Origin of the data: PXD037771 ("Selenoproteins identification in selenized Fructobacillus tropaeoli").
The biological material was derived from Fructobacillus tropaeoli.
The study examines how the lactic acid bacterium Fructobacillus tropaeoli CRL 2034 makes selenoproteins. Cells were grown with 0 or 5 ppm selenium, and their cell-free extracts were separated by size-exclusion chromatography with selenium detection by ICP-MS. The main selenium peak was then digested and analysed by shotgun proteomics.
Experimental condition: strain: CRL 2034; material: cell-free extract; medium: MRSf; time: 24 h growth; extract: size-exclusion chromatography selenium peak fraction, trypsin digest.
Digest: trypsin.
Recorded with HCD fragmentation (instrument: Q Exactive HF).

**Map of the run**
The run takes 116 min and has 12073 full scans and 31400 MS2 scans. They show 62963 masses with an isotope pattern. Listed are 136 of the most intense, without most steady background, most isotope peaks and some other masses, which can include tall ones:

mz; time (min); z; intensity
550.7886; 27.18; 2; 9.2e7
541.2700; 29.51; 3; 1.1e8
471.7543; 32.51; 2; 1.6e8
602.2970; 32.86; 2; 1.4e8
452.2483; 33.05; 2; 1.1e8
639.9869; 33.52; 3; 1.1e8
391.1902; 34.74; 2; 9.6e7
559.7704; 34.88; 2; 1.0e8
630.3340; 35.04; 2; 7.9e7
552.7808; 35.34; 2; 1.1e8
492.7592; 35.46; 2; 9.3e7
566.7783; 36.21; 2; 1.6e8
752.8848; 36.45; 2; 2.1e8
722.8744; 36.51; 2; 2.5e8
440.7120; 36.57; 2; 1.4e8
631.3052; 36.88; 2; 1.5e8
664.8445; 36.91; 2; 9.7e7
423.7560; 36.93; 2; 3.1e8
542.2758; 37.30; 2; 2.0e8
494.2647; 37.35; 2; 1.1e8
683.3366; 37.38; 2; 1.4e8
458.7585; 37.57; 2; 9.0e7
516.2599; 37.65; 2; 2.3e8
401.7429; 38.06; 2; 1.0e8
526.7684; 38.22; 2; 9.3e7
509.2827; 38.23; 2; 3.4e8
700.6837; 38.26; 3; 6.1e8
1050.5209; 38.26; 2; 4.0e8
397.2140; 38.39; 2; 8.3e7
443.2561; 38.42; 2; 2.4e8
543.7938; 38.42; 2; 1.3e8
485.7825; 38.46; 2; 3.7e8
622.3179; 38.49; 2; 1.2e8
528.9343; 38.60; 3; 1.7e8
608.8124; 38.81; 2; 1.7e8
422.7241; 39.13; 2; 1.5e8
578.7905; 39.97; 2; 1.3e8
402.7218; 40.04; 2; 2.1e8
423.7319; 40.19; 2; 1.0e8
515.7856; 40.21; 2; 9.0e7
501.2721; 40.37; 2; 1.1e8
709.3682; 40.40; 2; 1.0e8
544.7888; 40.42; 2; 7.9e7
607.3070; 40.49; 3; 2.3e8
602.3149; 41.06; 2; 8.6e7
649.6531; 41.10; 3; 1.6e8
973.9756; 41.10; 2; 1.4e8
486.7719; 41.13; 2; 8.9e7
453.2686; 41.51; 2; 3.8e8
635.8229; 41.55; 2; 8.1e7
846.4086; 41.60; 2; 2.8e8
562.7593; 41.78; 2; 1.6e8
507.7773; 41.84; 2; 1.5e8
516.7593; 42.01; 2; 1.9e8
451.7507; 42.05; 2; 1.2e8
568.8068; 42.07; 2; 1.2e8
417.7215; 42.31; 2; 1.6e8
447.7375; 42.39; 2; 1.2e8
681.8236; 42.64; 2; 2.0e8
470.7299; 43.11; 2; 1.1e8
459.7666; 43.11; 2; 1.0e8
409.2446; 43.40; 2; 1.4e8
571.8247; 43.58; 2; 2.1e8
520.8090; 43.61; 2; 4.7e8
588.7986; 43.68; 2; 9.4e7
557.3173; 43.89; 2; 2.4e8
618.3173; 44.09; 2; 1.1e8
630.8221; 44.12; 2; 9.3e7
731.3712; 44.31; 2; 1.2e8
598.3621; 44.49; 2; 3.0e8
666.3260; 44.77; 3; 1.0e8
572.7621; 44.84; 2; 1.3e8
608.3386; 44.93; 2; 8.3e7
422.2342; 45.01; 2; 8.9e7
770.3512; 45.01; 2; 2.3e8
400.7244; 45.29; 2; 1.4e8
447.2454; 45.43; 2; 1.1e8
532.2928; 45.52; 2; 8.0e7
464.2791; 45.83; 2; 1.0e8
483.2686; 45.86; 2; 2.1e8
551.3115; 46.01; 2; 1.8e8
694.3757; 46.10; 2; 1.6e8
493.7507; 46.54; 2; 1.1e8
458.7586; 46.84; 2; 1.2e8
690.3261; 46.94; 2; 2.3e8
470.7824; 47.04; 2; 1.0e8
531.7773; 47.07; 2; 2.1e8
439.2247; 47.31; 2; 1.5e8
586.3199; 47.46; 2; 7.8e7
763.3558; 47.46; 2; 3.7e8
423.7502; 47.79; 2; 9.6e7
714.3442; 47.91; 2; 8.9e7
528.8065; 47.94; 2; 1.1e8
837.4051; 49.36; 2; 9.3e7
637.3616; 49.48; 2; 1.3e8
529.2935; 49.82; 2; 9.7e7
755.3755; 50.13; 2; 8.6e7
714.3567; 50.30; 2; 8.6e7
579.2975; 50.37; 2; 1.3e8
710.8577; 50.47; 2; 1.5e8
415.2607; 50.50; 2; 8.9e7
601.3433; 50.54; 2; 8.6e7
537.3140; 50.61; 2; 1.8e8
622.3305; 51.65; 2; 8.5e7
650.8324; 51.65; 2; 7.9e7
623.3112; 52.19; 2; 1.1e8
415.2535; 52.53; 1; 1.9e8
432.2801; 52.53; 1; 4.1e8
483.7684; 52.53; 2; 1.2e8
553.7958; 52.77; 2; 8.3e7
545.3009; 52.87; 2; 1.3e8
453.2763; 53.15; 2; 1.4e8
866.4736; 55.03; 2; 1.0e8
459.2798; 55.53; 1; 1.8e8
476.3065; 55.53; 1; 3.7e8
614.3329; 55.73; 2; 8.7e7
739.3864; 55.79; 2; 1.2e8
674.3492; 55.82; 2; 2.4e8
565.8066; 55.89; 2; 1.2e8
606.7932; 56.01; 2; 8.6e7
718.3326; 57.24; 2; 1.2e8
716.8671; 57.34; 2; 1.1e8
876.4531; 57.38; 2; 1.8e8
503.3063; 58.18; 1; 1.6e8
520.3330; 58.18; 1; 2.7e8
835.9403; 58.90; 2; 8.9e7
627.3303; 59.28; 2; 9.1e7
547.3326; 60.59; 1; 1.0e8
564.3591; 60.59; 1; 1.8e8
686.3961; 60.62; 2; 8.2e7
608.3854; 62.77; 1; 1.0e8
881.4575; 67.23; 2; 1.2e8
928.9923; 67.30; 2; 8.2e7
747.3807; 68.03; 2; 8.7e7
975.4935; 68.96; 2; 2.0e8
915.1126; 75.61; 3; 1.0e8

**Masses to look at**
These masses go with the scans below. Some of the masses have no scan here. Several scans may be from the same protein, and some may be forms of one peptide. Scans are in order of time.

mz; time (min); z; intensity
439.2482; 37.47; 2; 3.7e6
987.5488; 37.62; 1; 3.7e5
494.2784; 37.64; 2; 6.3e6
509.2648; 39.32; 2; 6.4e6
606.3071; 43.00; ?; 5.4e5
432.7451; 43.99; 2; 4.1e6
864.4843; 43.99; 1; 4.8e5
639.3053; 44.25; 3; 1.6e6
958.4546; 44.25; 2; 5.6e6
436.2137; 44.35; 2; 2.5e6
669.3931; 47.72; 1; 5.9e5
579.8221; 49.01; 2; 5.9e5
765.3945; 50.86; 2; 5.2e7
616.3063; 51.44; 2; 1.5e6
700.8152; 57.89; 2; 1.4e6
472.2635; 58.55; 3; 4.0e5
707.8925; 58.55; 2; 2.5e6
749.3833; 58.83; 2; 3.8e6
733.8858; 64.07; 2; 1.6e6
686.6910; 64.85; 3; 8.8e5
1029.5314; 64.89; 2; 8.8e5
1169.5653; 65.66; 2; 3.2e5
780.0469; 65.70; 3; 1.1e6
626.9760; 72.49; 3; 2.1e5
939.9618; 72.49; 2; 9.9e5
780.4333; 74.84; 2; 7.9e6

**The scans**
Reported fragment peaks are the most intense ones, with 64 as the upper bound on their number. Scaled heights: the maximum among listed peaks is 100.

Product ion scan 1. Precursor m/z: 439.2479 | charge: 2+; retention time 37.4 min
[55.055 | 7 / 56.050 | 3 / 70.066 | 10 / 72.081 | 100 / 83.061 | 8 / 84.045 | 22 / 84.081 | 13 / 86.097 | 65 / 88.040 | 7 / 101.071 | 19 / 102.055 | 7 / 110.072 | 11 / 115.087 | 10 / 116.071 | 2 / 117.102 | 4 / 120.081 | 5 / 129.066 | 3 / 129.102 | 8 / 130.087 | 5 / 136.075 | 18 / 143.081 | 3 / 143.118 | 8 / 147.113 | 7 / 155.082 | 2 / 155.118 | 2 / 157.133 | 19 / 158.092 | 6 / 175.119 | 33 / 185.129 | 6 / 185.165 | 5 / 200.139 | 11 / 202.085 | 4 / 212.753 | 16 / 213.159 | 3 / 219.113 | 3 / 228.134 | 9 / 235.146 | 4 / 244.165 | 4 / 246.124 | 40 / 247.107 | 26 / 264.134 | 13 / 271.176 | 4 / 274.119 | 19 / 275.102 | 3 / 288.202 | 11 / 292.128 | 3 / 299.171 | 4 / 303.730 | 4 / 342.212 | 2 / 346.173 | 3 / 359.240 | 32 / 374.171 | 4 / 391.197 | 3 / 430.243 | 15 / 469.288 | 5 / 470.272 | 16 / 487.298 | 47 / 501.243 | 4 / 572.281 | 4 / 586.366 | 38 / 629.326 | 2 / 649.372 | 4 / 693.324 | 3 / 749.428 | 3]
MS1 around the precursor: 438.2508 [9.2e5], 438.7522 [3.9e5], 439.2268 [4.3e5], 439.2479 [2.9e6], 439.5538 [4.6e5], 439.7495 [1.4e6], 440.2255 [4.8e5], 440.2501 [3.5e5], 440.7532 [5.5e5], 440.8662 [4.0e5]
Best candidate: QYVQAIR
Estimated probability: 99%
Source protein: PhoH-like protein (R53137_KAKDMLNK_00663, A0ABN9YQ55)
Peaks accounted for:
Imm-V: 72.081
Imm-Q-NH3: 84.045
Imm-L/I: 86.097
a1: 101.071
Imm-Y: 136.075
int. AI-CO: 157.133
y1-NH3: 158.092
y1: 175.119
int. AI: 185.129
int. VQ-CO: 200.139
int. VQ: 228.134
a2: 264.134
y2-NH3: 271.176
b2-H2O: 274.119
b2-NH3: 275.102
y2: 288.202
b2: 292.128
int. VQA: 299.171
y3-NH3: 342.212
y3: 359.240
b3-NH3: 374.171
b3: 391.197
p-H2O 2+: 430.243
y4-H2O: 469.288
y4-NH3: 470.272
y4: 487.298
b4-H2O: 501.243
b5-H2O: 572.281
y5: 586.366
y6: 749.428

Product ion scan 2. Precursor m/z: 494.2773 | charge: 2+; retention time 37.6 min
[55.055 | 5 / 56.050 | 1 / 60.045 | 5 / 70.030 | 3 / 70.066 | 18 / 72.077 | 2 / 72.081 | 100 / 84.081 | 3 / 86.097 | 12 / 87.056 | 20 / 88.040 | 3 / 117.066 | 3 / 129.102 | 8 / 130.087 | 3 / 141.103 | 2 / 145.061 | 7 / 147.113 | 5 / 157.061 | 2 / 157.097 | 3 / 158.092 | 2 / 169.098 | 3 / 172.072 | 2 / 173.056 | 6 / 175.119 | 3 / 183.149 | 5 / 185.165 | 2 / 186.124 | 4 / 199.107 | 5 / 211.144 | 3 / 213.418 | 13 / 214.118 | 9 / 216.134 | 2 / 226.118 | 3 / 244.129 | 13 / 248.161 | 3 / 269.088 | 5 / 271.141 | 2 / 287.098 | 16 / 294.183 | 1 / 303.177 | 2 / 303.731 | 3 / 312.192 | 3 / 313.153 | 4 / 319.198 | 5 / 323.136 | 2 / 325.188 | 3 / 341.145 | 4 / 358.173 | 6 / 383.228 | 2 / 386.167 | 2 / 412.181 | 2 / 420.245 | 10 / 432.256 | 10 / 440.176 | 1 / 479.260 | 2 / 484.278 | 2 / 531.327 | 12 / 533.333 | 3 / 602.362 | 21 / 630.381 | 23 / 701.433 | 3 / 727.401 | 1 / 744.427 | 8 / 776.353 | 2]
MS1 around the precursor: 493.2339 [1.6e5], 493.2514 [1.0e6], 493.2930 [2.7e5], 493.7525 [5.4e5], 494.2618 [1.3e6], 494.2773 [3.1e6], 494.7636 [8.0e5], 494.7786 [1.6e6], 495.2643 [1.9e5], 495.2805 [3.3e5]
Best candidate: SGVNPITATK
Estimated probability: 99%
Source protein: Periplasmic component/surface antigen (NlpA) (R53137_KAKDMLNK_00008, A0ABN9YK81)
Peaks accounted for:
a1: 60.045
Imm-P: 70.066
Imm-V: 72.081
Imm-K-NH3: 84.081
Imm-L/I: 86.097
Imm-N: 87.056
a2: 117.066
y1-H2O: 129.102
y1-NH3: 130.087
b2: 145.061
y1: 147.113
int. GV: 157.097
int. PI-CO: 183.149
int. VN-CO: 186.124
int. PI: 211.144
int. VN: 214.118
a3: 216.134
b3-H2O: 226.118
b3: 244.129
y2: 248.161
int. GVN: 271.141
int. PIT-H2O: 294.183
int. PIT: 312.192
y3: 319.198
int. NPI: 325.188
b4-NH3: 341.145
b4: 358.173
int. PITA: 383.228
y4: 420.245
int. PITAT: 484.278
y5: 533.333
y6: 630.381
y7-NH3: 727.401
y7: 744.427
Apparently also in the isolation window: DGNVAVTVGR, 2+, precursor 494.26. Ions: b2 173.056, y1 175.119, b3 287.098, b4 386.167, y4 432.256, y5 531.327, y6 602.362, y7 701.433

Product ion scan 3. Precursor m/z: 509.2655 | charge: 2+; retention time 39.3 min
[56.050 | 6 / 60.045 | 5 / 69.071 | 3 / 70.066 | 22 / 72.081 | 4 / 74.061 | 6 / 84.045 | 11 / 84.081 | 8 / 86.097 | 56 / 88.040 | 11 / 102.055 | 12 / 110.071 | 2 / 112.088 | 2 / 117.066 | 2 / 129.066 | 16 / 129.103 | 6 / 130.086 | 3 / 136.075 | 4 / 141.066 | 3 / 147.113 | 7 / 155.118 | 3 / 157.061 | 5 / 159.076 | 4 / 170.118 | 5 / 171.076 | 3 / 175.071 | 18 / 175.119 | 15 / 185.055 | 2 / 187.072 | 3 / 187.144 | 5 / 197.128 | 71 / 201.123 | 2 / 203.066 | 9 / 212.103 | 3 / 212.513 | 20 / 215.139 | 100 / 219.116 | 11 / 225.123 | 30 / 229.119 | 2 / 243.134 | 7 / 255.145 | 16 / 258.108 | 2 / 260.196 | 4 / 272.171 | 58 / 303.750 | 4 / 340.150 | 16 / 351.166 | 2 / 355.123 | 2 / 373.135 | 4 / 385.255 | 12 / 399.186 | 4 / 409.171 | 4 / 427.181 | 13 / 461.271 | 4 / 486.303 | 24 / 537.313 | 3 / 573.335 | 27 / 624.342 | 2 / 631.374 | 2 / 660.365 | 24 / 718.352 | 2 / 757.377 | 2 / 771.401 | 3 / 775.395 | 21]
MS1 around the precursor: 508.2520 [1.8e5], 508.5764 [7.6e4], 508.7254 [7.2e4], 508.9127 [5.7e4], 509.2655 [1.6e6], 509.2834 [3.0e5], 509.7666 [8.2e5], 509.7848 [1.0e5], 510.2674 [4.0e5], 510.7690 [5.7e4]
Best candidate: EIDSSTIPR
Estimated probability: 99%
Source protein: Periplasmic component/surface antigen (NlpA) (R53137_KAKDMLNK_00008, A0ABN9YK81)
Peaks accounted for:
Imm-S: 60.045
Imm-P: 70.066
Imm-T: 74.061
Imm-E-H2O: 84.045
Imm-L/I: 86.097
Imm-D: 88.040
a1: 102.055
Imm-R-NH3: 112.088
int. SS-H2O: 157.061
int. SS: 175.071
y1: 175.119
int. DS-H2O: 185.055
int. ID-CO: 201.123
int. DS: 203.066
a2: 215.139
b2-H2O: 225.123
int. ID: 229.119
b2: 243.134
y2-NH3: 255.145
y2: 272.171
b3-H2O: 340.150
y3: 385.255
b4-H2O: 427.181
y4: 486.303
y5: 573.335
y6: 660.365
y7-H2O: 757.377
y7: 775.395

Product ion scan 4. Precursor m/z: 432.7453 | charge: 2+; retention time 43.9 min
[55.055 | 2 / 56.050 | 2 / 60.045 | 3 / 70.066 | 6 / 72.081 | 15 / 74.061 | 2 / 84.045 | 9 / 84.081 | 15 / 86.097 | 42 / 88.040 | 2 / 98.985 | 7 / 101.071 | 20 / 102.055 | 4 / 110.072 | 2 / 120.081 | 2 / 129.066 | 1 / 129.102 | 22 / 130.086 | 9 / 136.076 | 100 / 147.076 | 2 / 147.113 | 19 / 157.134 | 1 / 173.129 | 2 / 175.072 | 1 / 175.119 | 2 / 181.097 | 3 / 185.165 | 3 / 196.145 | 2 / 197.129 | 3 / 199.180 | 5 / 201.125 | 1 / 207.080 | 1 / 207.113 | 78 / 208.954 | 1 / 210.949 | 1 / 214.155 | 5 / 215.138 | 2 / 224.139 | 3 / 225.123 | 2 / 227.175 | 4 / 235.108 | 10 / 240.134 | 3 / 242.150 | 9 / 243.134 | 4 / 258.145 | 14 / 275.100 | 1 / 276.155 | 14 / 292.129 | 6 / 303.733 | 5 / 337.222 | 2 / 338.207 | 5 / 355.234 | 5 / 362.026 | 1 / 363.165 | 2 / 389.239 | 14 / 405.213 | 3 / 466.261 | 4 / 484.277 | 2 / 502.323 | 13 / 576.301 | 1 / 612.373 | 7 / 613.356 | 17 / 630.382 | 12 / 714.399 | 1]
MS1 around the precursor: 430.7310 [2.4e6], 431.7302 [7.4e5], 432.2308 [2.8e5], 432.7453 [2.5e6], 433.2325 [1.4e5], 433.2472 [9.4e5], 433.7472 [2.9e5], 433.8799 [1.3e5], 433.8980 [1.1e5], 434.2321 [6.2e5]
Best candidate: AYQLLEK
Estimated probability: 99%
Source protein: Periplasmic component/surface antigen (NlpA) (R53137_KAKDMLNK_00008, A0ABN9YK81)
Peaks accounted for:
Imm-E-H2O: 84.045
Imm-K-NH3: 84.081
Imm-L/I: 86.097
Imm-Q: 101.071
Imm-E: 102.055
y1-H2O: 129.102
y1-NH3: 130.086
Imm-Y: 136.076
y1: 147.113
int. LL-CO: 199.180
a2: 207.113
int. QL-CO: 214.155
int. LE-CO: 215.138
int. LE-H2O: 225.123
int. LL: 227.175
b2: 235.108
int. QL: 242.150
int. LE: 243.134
y2-H2O: 258.145
y2: 276.155
int. YQ: 292.129
int. QLL: 355.234
b3: 363.165
y3: 389.239
int. YQL: 405.213
int. QLLE: 484.277
y4: 502.323
y5-H2O: 612.373
y5-NH3: 613.356
y5: 630.382

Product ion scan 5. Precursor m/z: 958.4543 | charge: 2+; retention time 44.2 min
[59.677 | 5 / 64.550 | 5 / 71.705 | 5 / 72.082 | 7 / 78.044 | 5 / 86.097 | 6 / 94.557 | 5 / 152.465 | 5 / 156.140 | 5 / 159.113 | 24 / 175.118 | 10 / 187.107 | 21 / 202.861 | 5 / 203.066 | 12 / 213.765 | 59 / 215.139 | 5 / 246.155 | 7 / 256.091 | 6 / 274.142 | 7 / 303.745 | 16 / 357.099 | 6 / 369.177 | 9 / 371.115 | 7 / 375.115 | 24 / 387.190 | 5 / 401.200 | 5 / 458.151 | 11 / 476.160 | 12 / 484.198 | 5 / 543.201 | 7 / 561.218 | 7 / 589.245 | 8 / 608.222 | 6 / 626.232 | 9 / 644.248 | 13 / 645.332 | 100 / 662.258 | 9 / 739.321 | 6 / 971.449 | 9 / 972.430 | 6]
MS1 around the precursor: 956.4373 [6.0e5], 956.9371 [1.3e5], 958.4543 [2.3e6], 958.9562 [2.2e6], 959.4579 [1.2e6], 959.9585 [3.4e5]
Best candidate: SVSDGDTIAVPNDPSNTAR
Estimated probability: 90%
Source protein: Periplasmic component/surface antigen (NlpA) (R53137_KAKDMLNK_00008, A0ABN9YK81)
Peaks accounted for:
Imm-V: 72.082
Imm-L/I: 86.097
a2: 159.113
y1: 175.118
b2: 187.107
int. SD: 203.066
int. TI: 215.139
y2: 246.155
b3: 274.142
int. SDGD: 375.115
int. DTIA: 401.200
b6-H2O: 543.201
b6: 561.218
b7-H2O: 644.248
y6: 645.332
b7: 662.258
y9: 971.449

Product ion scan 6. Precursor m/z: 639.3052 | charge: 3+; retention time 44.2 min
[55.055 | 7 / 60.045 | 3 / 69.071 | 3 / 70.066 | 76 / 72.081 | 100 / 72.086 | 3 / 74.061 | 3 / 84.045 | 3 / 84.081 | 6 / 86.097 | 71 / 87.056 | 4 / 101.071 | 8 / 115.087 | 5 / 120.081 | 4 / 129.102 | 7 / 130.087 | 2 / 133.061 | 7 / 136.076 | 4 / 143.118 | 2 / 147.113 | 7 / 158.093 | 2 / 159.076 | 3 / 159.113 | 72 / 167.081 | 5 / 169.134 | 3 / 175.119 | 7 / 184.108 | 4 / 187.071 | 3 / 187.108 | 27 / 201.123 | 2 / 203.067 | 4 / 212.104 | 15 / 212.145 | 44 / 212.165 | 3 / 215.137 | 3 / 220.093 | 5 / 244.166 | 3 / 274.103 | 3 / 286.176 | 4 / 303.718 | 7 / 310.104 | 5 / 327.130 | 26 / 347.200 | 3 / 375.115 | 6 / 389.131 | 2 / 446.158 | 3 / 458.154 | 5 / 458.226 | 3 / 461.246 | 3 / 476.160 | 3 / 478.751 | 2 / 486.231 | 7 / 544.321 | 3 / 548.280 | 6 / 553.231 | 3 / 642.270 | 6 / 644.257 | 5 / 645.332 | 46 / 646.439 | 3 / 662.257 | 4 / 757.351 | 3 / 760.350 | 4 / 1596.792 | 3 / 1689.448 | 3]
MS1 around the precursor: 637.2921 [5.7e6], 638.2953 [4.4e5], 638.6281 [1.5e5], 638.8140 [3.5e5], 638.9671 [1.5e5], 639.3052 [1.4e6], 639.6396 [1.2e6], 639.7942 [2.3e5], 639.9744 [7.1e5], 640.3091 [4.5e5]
The same neutral mass as scan 5, in a different charge state and at about the same time. The peaks in common include that scan's b2, b7, y1 and y6.
Best candidate: SVSDGDTIAVPNDPSNTAR
Estimated probability: 99%
Source protein: Periplasmic component/surface antigen (NlpA) (R53137_KAKDMLNK_00008, A0ABN9YK81)
Peaks accounted for:
a1: 60.045
Imm-P: 70.066
Imm-V: 72.081
Imm-T: 74.061
Imm-L/I: 86.097
Imm-N: 87.056
y1-NH3: 158.093
a2: 159.113
y1: 175.119
int. PN-CO: 184.108
b2: 187.108
int. SD: 203.067
int. PN: 212.104
int. TI: 215.137
int. GDT: 274.103
int. TIA: 286.176
int. PND: 327.130
y3: 347.200
int. SDGD: 375.115
int. DGDT: 389.131
y4: 461.246
y9 2+: 486.231
y5: 548.280
b7-H2O: 644.257
y6: 645.332
b7: 662.257
y7: 760.350

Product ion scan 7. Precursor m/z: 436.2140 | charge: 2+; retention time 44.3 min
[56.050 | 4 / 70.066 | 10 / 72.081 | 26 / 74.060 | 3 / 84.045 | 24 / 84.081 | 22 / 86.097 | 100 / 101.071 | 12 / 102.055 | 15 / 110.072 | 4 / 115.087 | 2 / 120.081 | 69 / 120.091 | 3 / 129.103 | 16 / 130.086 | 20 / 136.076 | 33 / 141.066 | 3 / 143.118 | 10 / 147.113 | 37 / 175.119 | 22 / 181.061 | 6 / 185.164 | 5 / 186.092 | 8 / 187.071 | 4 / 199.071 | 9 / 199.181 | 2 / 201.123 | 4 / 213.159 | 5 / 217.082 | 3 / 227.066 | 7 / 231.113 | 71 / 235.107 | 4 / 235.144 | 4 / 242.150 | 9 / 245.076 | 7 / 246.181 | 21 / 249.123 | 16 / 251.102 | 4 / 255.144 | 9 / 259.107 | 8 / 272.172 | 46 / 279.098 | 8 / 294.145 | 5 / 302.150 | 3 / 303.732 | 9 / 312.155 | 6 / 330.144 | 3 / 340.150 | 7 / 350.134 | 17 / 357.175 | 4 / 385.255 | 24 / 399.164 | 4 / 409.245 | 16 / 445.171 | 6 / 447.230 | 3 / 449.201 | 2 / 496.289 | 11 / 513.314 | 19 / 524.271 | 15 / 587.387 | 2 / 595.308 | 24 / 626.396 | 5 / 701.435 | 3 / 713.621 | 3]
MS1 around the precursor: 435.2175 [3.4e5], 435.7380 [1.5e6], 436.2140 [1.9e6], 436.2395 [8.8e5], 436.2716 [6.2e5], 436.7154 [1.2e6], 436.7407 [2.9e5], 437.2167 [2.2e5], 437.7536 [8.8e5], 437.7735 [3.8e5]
Best candidate: EFADYVK
Estimated probability: 95%
Source protein: Periplasmic component/surface antigen (NlpA) (R53137_KAKDMLNK_00008, A0ABN9YK81)
Peaks accounted for:
Imm-V: 72.081
Imm-E-H2O: 84.045
Imm-K-NH3: 84.081
a1: 102.055
Imm-F: 120.081
y1-H2O: 129.103
y1-NH3: 130.086
Imm-Y: 136.076
y1: 147.113
y2: 246.181
a2: 249.123
b2-H2O: 259.107
b3-H2O: 330.144
int. ADY: 350.134
y3: 409.245
b4-H2O: 445.171
int. ADYV: 449.201
y4: 524.271
y5: 595.308

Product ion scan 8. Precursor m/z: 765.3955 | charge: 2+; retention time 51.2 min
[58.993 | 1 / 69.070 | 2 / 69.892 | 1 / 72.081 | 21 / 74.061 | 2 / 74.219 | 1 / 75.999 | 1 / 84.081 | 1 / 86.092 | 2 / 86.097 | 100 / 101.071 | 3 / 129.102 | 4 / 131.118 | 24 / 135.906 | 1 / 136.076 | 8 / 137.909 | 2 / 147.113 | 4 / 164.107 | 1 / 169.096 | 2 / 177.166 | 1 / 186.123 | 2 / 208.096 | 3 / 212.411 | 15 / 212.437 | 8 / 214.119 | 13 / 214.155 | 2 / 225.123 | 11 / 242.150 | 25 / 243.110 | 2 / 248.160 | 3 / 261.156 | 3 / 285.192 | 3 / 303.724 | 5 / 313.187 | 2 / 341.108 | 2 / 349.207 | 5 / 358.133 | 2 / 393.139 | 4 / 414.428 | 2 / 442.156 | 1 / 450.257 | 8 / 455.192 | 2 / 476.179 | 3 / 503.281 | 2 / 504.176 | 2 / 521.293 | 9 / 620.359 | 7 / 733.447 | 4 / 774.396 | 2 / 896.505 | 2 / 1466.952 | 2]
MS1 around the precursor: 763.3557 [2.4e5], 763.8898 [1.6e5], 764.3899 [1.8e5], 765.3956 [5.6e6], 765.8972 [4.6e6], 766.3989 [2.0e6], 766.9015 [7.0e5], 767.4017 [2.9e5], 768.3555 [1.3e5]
Best candidate: IQNDYYLVATTTK
Estimated probability: 99%
Source protein: Periplasmic component/surface antigen (NlpA) (R53137_KAKDMLNK_00008, A0ABN9YK81)
Peaks accounted for:
Imm-V: 72.081
Imm-T: 74.061
Imm-K-NH3: 84.081
Imm-L/I: 86.097
Imm-Q: 101.071
y1-H2O: 129.102
Imm-Y: 136.076
y1: 147.113
a2: 214.155
b2-NH3: 225.123
b2: 242.150
int. QN: 243.110
y2: 248.160
y3: 349.207
int. QND: 358.133
int. NDY: 393.139
y4: 450.257
y5-H2O: 503.281
y5: 521.293
y6: 620.359
y7: 733.447
y8: 896.505

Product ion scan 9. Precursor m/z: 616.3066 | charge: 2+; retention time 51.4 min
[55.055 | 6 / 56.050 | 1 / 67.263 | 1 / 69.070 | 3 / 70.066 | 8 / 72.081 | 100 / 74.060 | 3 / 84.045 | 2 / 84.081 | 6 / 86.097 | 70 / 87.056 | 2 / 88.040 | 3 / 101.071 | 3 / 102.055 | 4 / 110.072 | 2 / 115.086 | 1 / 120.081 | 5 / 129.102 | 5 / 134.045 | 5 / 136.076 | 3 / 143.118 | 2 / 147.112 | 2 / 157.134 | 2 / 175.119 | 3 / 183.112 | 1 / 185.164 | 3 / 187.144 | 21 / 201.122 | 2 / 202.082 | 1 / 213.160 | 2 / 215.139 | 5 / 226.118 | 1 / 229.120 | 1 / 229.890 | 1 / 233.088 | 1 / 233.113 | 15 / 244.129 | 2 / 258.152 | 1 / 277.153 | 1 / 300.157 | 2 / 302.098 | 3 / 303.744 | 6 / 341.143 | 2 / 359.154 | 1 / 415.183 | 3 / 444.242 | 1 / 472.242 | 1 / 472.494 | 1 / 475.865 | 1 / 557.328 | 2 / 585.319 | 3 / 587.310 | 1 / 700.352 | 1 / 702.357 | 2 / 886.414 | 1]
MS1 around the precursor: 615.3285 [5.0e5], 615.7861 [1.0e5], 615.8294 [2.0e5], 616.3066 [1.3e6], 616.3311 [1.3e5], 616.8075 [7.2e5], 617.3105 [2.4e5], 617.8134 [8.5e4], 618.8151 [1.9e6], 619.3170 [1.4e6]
Best candidate: no confident match

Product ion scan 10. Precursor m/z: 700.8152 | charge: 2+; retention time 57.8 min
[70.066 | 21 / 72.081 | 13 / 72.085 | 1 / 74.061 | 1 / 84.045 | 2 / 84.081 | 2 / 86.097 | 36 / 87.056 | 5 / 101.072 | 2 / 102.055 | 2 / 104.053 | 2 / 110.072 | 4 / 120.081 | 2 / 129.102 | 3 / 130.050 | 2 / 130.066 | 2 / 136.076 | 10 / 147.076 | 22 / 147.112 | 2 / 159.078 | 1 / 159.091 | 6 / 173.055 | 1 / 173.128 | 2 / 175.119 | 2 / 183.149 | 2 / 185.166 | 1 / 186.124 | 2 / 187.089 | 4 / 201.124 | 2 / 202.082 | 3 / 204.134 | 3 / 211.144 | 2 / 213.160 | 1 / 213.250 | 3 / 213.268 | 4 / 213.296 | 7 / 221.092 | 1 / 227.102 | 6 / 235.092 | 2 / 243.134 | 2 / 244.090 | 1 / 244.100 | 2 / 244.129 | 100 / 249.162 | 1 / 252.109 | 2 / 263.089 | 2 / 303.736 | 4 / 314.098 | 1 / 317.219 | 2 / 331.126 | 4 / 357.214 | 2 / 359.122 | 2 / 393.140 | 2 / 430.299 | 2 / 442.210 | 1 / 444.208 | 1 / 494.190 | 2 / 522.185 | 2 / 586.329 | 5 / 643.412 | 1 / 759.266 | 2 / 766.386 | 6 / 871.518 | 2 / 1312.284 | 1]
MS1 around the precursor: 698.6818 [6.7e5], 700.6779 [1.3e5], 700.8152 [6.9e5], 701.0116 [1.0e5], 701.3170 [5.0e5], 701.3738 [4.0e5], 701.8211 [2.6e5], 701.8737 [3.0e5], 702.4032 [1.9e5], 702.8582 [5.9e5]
Best candidate: HNDDNYWVIPQ
Estimated probability: 98%
Source protein: Periplasmic component/surface antigen (NlpA) (R53137_KAKDMLNK_00008, A0ABN9YK81)
Peaks accounted for:
Imm-P: 70.066
Imm-V: 72.081
Imm-Q-NH3: 84.045
Imm-L/I: 86.097
Imm-N: 87.056
Imm-Q: 101.072
Imm-H: 110.072
y1-NH3: 130.050
Imm-Y: 136.076
y1: 147.076
Imm-W: 159.091
int. IP-CO: 183.149
int. VI-CO: 185.166
int. IP: 211.144
int. VI: 213.160
y2-NH3: 227.102
y2: 244.129
b2: 252.109
y3: 357.214
int. DNY: 393.140
b6: 759.266
Apparently also in the isolation window: ISNESPMAAALLGK, 2+, precursor 701.37. Ions: y1 147.112, b2 201.124, y2 204.134, y3 317.219, y4 430.299, b4 444.208, y7 643.412

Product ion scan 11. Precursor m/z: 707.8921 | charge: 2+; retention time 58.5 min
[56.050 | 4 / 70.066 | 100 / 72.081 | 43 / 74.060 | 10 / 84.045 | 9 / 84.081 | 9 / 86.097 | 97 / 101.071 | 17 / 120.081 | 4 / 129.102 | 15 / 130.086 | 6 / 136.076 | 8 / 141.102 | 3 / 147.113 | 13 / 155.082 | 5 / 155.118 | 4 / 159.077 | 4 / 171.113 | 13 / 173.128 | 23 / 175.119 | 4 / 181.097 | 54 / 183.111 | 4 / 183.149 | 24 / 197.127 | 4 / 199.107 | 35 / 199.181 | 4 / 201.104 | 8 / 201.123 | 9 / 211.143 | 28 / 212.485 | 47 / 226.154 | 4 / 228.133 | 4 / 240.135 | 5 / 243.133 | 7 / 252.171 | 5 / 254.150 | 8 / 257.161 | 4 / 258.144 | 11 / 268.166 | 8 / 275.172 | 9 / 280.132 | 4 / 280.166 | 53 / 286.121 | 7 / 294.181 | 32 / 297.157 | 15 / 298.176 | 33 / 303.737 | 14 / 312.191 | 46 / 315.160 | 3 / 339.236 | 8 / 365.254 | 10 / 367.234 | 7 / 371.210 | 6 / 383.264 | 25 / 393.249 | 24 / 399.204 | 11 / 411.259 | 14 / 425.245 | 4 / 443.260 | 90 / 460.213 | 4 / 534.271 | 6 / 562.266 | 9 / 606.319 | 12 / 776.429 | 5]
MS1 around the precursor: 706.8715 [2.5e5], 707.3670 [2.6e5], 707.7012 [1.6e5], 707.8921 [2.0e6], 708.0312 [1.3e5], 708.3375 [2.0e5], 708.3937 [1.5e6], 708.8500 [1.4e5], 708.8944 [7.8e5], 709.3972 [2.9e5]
Best candidate: IPTVPMGLYPAQK
Estimated probability: 99%
Source protein: Periplasmic component/surface antigen (NlpA) (R53137_KAKDMLNK_00008, A0ABN9YK81)
Peaks accounted for:
Imm-P: 70.066
Imm-V: 72.081
Imm-T: 74.060
Imm-Q-NH3: 84.045
Imm-K-NH3: 84.081
Imm-L/I: 86.097
Imm-Q: 101.071
y1-H2O: 129.102
y1-NH3: 130.086
Imm-Y: 136.076
y1: 147.113
int. GL: 171.113
int. TV-CO: 173.128
int. PT-H2O: 181.097
int. TV-H2O: 183.111
a2: 183.149
int. VP: 197.127
int. PT: 199.107
int. TV: 201.123
b2: 211.143
y2-H2O: 257.161
y2-NH3: 258.144
y2: 275.172
int. PTV-H2O: 280.166
int. PMG: 286.121
b3-H2O: 294.181
int. PAQ: 297.157
int. PTV: 298.176
b3: 312.191
a4: 383.264
b4-H2O: 393.249
int. PMGL: 399.204
b4: 411.259
y4: 443.260
int. PMGLY: 562.266
y5: 606.319
y7: 776.429

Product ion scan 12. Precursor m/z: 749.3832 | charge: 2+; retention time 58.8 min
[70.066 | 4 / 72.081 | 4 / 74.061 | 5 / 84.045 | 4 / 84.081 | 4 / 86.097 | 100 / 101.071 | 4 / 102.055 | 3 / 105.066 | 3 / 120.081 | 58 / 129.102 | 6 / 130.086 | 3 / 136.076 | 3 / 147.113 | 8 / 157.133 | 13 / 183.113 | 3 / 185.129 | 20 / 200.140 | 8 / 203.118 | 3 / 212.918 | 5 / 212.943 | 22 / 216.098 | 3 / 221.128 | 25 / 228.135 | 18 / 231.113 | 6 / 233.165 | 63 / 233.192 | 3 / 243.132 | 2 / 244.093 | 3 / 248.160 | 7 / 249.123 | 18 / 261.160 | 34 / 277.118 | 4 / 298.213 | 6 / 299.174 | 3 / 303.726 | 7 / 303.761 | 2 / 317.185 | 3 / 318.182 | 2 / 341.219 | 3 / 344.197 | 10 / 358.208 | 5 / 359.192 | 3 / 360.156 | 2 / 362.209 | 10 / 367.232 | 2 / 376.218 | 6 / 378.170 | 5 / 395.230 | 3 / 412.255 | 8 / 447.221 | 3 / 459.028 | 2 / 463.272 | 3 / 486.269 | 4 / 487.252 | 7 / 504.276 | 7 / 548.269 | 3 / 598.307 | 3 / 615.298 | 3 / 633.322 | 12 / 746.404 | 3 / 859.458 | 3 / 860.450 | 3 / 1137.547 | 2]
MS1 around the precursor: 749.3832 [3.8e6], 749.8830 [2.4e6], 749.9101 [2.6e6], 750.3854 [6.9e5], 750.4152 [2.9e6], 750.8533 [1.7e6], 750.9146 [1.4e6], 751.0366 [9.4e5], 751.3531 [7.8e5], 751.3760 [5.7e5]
Best candidate: LFTFENIEQQTK
Estimated probability: 99%
Source protein: PhoH-like protein (R53137_KAKDMLNK_00663, A0ABN9YQ55)
Peaks accounted for:
Imm-T: 74.061
Imm-E-H2O: 84.045
Imm-K-NH3: 84.081
Imm-L/I: 86.097
Imm-Q: 101.071
Imm-E: 102.055
Imm-F: 120.081
y1-H2O: 129.102
y1-NH3: 130.086
y1: 147.113
int. NI-CO: 200.140
int. EN-CO: 216.098
int. FT-CO: 221.128
int. NI: 228.135
int. FT-H2O: 231.113
a2: 233.165
int. IE: 243.132
int. EN: 244.093
y2: 248.160
int. FT: 249.123
b2: 261.160
int. FE: 277.118
b3-H2O: 344.197
y3-H2O: 358.208
y3-NH3: 359.192
b3: 362.209
y3: 376.218
y4-H2O: 486.269
y4-NH3: 487.252
y4: 504.276
y5: 633.322
y6: 746.404
y7: 860.450
Apparently also in the isolation window: ALINIDPTLTNADK, 2+, precursor 749.91. Ions: b2 185.129, b3 298.213, b4 412.255, y4 447.221, y5 548.269

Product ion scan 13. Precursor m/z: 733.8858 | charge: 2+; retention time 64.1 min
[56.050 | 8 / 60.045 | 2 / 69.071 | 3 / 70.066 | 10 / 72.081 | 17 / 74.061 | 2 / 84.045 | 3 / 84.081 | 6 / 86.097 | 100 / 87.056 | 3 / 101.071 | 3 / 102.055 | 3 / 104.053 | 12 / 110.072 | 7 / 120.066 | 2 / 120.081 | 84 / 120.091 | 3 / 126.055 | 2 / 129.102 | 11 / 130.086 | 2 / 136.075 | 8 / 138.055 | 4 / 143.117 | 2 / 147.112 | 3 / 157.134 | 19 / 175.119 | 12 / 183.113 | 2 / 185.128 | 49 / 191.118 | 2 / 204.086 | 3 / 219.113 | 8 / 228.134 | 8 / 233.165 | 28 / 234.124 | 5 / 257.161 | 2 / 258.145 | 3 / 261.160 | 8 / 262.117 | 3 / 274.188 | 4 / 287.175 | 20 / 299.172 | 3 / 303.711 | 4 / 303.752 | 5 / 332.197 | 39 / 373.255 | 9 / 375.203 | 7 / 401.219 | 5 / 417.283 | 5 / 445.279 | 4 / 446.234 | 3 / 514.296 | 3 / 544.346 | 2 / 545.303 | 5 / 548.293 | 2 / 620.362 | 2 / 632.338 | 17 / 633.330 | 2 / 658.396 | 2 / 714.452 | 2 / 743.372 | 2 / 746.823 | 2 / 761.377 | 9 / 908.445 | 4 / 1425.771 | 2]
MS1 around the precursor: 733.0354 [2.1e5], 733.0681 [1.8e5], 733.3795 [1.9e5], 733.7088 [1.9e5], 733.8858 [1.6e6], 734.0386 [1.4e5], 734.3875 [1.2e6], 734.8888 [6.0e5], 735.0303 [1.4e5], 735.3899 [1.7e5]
Best candidate: IAFINFESGDVVR
Estimated probability: 99%
Source protein: PhoH-like protein (R53137_KAKDMLNK_00663, A0ABN9YQ55)
Peaks accounted for:
Imm-S: 60.045
Imm-V: 72.081
Imm-E-H2O: 84.045
Imm-L/I: 86.097
Imm-N: 87.056
Imm-E: 102.055
Imm-F: 120.081
a2: 157.134
y1: 175.119
b2: 185.128
int. AF-CO: 191.118
int. AF: 219.113
int. IN: 228.134
int. FI-CO: 233.165
int. NF-CO: 234.124
y2-NH3: 257.161
int. FI: 261.160
int. NF: 262.117
y2: 274.188
b3: 332.197
y3: 373.255
int. FIN: 375.203
a4: 417.283
b4: 445.279
y5: 545.303
y6: 632.338
y7-H2O: 743.372
y7: 761.377
y8: 908.445

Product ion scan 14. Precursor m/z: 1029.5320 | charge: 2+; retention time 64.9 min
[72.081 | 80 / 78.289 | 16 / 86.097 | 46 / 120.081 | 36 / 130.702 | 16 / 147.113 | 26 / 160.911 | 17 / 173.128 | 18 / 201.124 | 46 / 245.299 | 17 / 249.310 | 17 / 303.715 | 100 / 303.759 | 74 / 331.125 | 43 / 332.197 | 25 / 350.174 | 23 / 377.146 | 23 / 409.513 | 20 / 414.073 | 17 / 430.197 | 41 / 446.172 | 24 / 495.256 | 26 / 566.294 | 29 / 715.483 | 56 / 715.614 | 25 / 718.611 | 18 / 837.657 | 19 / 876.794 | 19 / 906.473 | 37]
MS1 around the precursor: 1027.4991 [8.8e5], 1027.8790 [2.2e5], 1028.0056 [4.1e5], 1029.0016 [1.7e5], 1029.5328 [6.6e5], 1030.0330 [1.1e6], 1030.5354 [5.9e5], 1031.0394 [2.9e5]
Best candidate: VTNDFSYVILPGSVAYNAK
Estimated probability: 90%
Source protein: Periplasmic component/surface antigen (NlpA) (R53137_KAKDMLNK_00008, A0ABN9YK81)
Peaks accounted for:
Imm-V: 72.081
Imm-L/I: 86.097
Imm-F: 120.081
y1: 147.113
a2: 173.128
b2: 201.124
int. TND: 331.125
y3: 332.197
int. SYV: 350.174
int. NDF: 377.146
b4: 430.197
y4: 495.256
y5: 566.294
y9: 906.473

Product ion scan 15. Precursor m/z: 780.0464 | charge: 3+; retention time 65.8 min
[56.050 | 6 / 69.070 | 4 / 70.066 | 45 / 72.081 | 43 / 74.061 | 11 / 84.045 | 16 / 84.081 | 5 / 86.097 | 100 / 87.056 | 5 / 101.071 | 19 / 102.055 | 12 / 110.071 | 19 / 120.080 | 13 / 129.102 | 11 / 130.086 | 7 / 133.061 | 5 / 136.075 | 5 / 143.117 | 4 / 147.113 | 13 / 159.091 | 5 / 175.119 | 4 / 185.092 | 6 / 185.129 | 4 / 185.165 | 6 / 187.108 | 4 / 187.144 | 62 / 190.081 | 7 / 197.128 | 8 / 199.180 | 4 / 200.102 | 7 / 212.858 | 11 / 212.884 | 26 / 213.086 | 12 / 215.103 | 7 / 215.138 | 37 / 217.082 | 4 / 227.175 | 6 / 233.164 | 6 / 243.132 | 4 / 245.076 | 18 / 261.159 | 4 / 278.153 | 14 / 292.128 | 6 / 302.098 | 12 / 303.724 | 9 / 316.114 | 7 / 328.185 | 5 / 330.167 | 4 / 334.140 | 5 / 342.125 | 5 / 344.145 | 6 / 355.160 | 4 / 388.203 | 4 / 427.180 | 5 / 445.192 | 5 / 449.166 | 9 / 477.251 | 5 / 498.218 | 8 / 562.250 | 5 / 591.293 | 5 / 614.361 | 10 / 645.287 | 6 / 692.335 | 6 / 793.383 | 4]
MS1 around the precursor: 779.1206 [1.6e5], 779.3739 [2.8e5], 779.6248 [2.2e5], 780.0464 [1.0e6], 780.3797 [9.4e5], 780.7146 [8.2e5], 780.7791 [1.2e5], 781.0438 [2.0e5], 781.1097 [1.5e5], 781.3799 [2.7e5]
Best candidate: TLDDAFIIVDEAQNTTNAQMK
Estimated probability: 90%
Source protein: PhoH-like protein (R53137_KAKDMLNK_00663, A0ABN9YQ55)
Peaks accounted for:
Imm-V: 72.081
y1 2+: 74.061
Imm-E-H2O: 84.045
Imm-K-NH3: 84.081
Imm-L/I: 86.097
Imm-N: 87.056
Imm-Q: 101.071
Imm-E: 102.055
Imm-F: 120.080
y1-H2O: 129.102
y1-NH3: 130.086
y1: 147.113
int. VD-CO: 187.108
a2: 187.144
b2-H2O: 197.128
int. II-CO: 199.180
int. AQ: 200.102
int. VD: 215.103
b2: 215.138
int. DE-CO: 217.082
int. II: 227.175
int. FI-CO: 233.164
int. DE: 245.076
int. FI: 261.159
y2: 278.153
int. DDA: 302.098
int. DEA: 316.114
int. IVD: 328.185
b3: 330.167
int. DAF: 334.140
int. LDD: 344.145
y3-H2O: 388.203
b4-H2O: 427.180
b4: 445.192
int. DDAF: 449.166
y4: 477.251
b5-H2O: 498.218
y5: 591.293
b6-H2O: 645.287
y6: 692.335
y7: 793.383

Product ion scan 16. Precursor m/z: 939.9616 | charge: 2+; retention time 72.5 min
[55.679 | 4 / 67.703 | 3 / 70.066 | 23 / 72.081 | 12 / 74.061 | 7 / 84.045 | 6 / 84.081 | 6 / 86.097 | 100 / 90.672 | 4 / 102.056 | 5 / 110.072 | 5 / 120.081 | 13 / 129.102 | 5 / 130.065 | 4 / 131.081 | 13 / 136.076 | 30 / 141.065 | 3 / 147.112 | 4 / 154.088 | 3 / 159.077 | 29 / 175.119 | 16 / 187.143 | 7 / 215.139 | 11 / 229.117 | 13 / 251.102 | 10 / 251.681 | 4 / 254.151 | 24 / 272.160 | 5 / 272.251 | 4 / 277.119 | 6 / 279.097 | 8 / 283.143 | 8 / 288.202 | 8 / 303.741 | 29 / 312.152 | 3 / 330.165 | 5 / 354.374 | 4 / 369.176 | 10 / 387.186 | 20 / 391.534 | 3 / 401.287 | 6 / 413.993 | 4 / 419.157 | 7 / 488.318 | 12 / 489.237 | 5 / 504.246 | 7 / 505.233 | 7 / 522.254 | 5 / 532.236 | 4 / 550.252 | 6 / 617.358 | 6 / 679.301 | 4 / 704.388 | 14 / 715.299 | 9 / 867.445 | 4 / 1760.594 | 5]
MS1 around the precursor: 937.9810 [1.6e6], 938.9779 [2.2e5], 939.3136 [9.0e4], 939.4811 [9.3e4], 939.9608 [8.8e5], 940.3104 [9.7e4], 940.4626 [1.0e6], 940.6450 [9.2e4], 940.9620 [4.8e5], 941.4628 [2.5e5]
Best candidate: GTLDYFSDLYSESIIR
Estimated probability: 99%
Source protein: PhoH-like protein (R53137_KAKDMLNK_00663, A0ABN9YQ55)
Peaks accounted for:
Imm-T: 74.061
Imm-E-H2O: 84.045
Imm-L/I: 86.097
Imm-E: 102.056
Imm-F: 120.081
a2: 131.081
Imm-Y: 136.076
b2-H2O: 141.065
b2: 159.077
y1: 175.119
int. TL-CO: 187.143
int. TL: 215.139
int. LD: 229.117
int. YS: 251.102
b3-H2O: 254.151
b3: 272.160
int. DY: 279.097
y2: 288.202
int. TLD-H2O: 312.152
int. TLD: 330.165
b4-H2O: 369.176
b4: 387.186
y3: 401.287
y4: 488.318
a5: 522.254
b5-H2O: 532.236
b5: 550.252
y5: 617.358
b6-H2O: 679.301
y6: 704.388
y7: 867.445

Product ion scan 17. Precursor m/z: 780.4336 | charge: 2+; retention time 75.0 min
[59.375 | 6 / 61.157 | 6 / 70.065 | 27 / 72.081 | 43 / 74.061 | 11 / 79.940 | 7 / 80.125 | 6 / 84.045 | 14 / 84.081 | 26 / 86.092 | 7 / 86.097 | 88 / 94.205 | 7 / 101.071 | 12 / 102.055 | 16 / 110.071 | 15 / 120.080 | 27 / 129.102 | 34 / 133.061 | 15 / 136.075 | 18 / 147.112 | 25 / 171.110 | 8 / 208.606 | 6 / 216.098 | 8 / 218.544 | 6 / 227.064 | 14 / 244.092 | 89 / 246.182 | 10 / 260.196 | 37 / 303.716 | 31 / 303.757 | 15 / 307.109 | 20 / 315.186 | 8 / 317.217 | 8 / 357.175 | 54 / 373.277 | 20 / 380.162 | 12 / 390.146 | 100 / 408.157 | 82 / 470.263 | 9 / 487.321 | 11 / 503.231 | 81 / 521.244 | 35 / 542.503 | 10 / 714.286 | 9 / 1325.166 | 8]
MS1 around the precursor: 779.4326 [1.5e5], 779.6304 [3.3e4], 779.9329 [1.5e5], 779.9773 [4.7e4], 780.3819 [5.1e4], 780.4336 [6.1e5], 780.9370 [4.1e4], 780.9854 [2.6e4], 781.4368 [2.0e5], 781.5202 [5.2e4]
Best candidate: DQLLVLMEEGLAVK at M+2
Estimated probability: 99%
Source protein: PhoH-like protein (R53137_KAKDMLNK_00663, A0ABN9YQ55)
Peaks accounted for:
Imm-V: 72.081
Imm-E-H2O: 84.045
Imm-K-NH3: 84.081
Imm-L/I: 86.097
Imm-Q: 101.071
Imm-E: 102.055
y1-H2O: 129.102
y1: 147.112
a2: 216.098
b2-NH3: 227.064
b2: 244.092
y2: 246.182
y3: 317.217
b3: 357.175
b4: 470.263
y5: 487.321

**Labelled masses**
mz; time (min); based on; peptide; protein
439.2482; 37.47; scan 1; QYVQAIR; PhoH-like protein (A0ABN9YQ55)
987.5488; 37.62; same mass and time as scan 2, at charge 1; SGVNPITATK; Periplasmic component/surface antigen (NlpA) (A0ABN9YK81)
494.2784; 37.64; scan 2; SGVNPITATK; Periplasmic component/surface antigen (NlpA) (A0ABN9YK81)
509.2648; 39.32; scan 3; EIDSSTIPR; Periplasmic component/surface antigen (NlpA) (A0ABN9YK81)
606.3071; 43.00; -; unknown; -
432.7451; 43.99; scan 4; AYQLLEK; Periplasmic component/surface antigen (NlpA) (A0ABN9YK81)
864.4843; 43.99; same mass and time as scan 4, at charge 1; AYQLLEK; Periplasmic component/surface antigen (NlpA) (A0ABN9YK81)
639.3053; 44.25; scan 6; SVSDGDTIAVPNDPSNTAR; Periplasmic component/surface antigen (NlpA) (A0ABN9YK81)
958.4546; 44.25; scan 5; SVSDGDTIAVPNDPSNTAR; Periplasmic component/surface antigen (NlpA) (A0ABN9YK81)
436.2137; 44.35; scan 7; EFADYVK; Periplasmic component/surface antigen (NlpA) (A0ABN9YK81)
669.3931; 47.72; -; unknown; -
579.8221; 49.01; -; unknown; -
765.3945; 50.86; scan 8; IQNDYYLVATTTK; Periplasmic component/surface antigen (NlpA) (A0ABN9YK81)
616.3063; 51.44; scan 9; unknown; -
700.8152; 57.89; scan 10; HNDDNYWVIPQ; Periplasmic component/surface antigen (NlpA) (A0ABN9YK81)
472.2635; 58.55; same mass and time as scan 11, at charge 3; IPTVPMGLYPAQK; Periplasmic component/surface antigen (NlpA) (A0ABN9YK81)
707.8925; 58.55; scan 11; IPTVPMGLYPAQK; Periplasmic component/surface antigen (NlpA) (A0ABN9YK81)
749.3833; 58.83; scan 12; LFTFENIEQQTK; PhoH-like protein (A0ABN9YQ55)
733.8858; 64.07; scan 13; IAFINFESGDVVR; PhoH-like protein (A0ABN9YQ55)
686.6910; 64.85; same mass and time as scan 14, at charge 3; VTNDFSYVILPGSVAYNAK; Periplasmic component/surface antigen (NlpA) (A0ABN9YK81)
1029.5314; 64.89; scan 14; VTNDFSYVILPGSVAYNAK; Periplasmic component/surface antigen (NlpA) (A0ABN9YK81)
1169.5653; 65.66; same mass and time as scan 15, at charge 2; TLDDAFIIVDEAQNTTNAQMK; PhoH-like protein (A0ABN9YQ55)
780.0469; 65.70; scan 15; TLDDAFIIVDEAQNTTNAQMK; PhoH-like protein (A0ABN9YQ55)
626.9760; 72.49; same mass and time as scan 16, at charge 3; GTLDYFSDLYSESIIR; PhoH-like protein (A0ABN9YQ55)
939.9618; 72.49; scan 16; GTLDYFSDLYSESIIR; PhoH-like protein (A0ABN9YQ55)
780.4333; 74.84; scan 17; DQLLVLMEEGLAVK at M+2; PhoH-like protein (A0ABN9YQ55)

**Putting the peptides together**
- Scans 1, 12, 13, 15, 16 and 17: 6 peptides of PhoH-like protein (R53137_KAKDMLNK_00663, A0ABN9YQ55). These scans cover residues 8-19, 25-38, 90-105, 121-127, 227-247 and 291-303 of its 333 residues.
- Scans 2, 3, 4, 5, 6, 7, 8, 10, 11 and 14: 9 peptides of Periplasmic component/surface antigen (NlpA) (R53137_KAKDMLNK_00008, A0ABN9YK81). These scans cover residues 111-123, 128-153, 161-170, 184-211, 223-235, 254-260 and 262-272 of its 272 residues.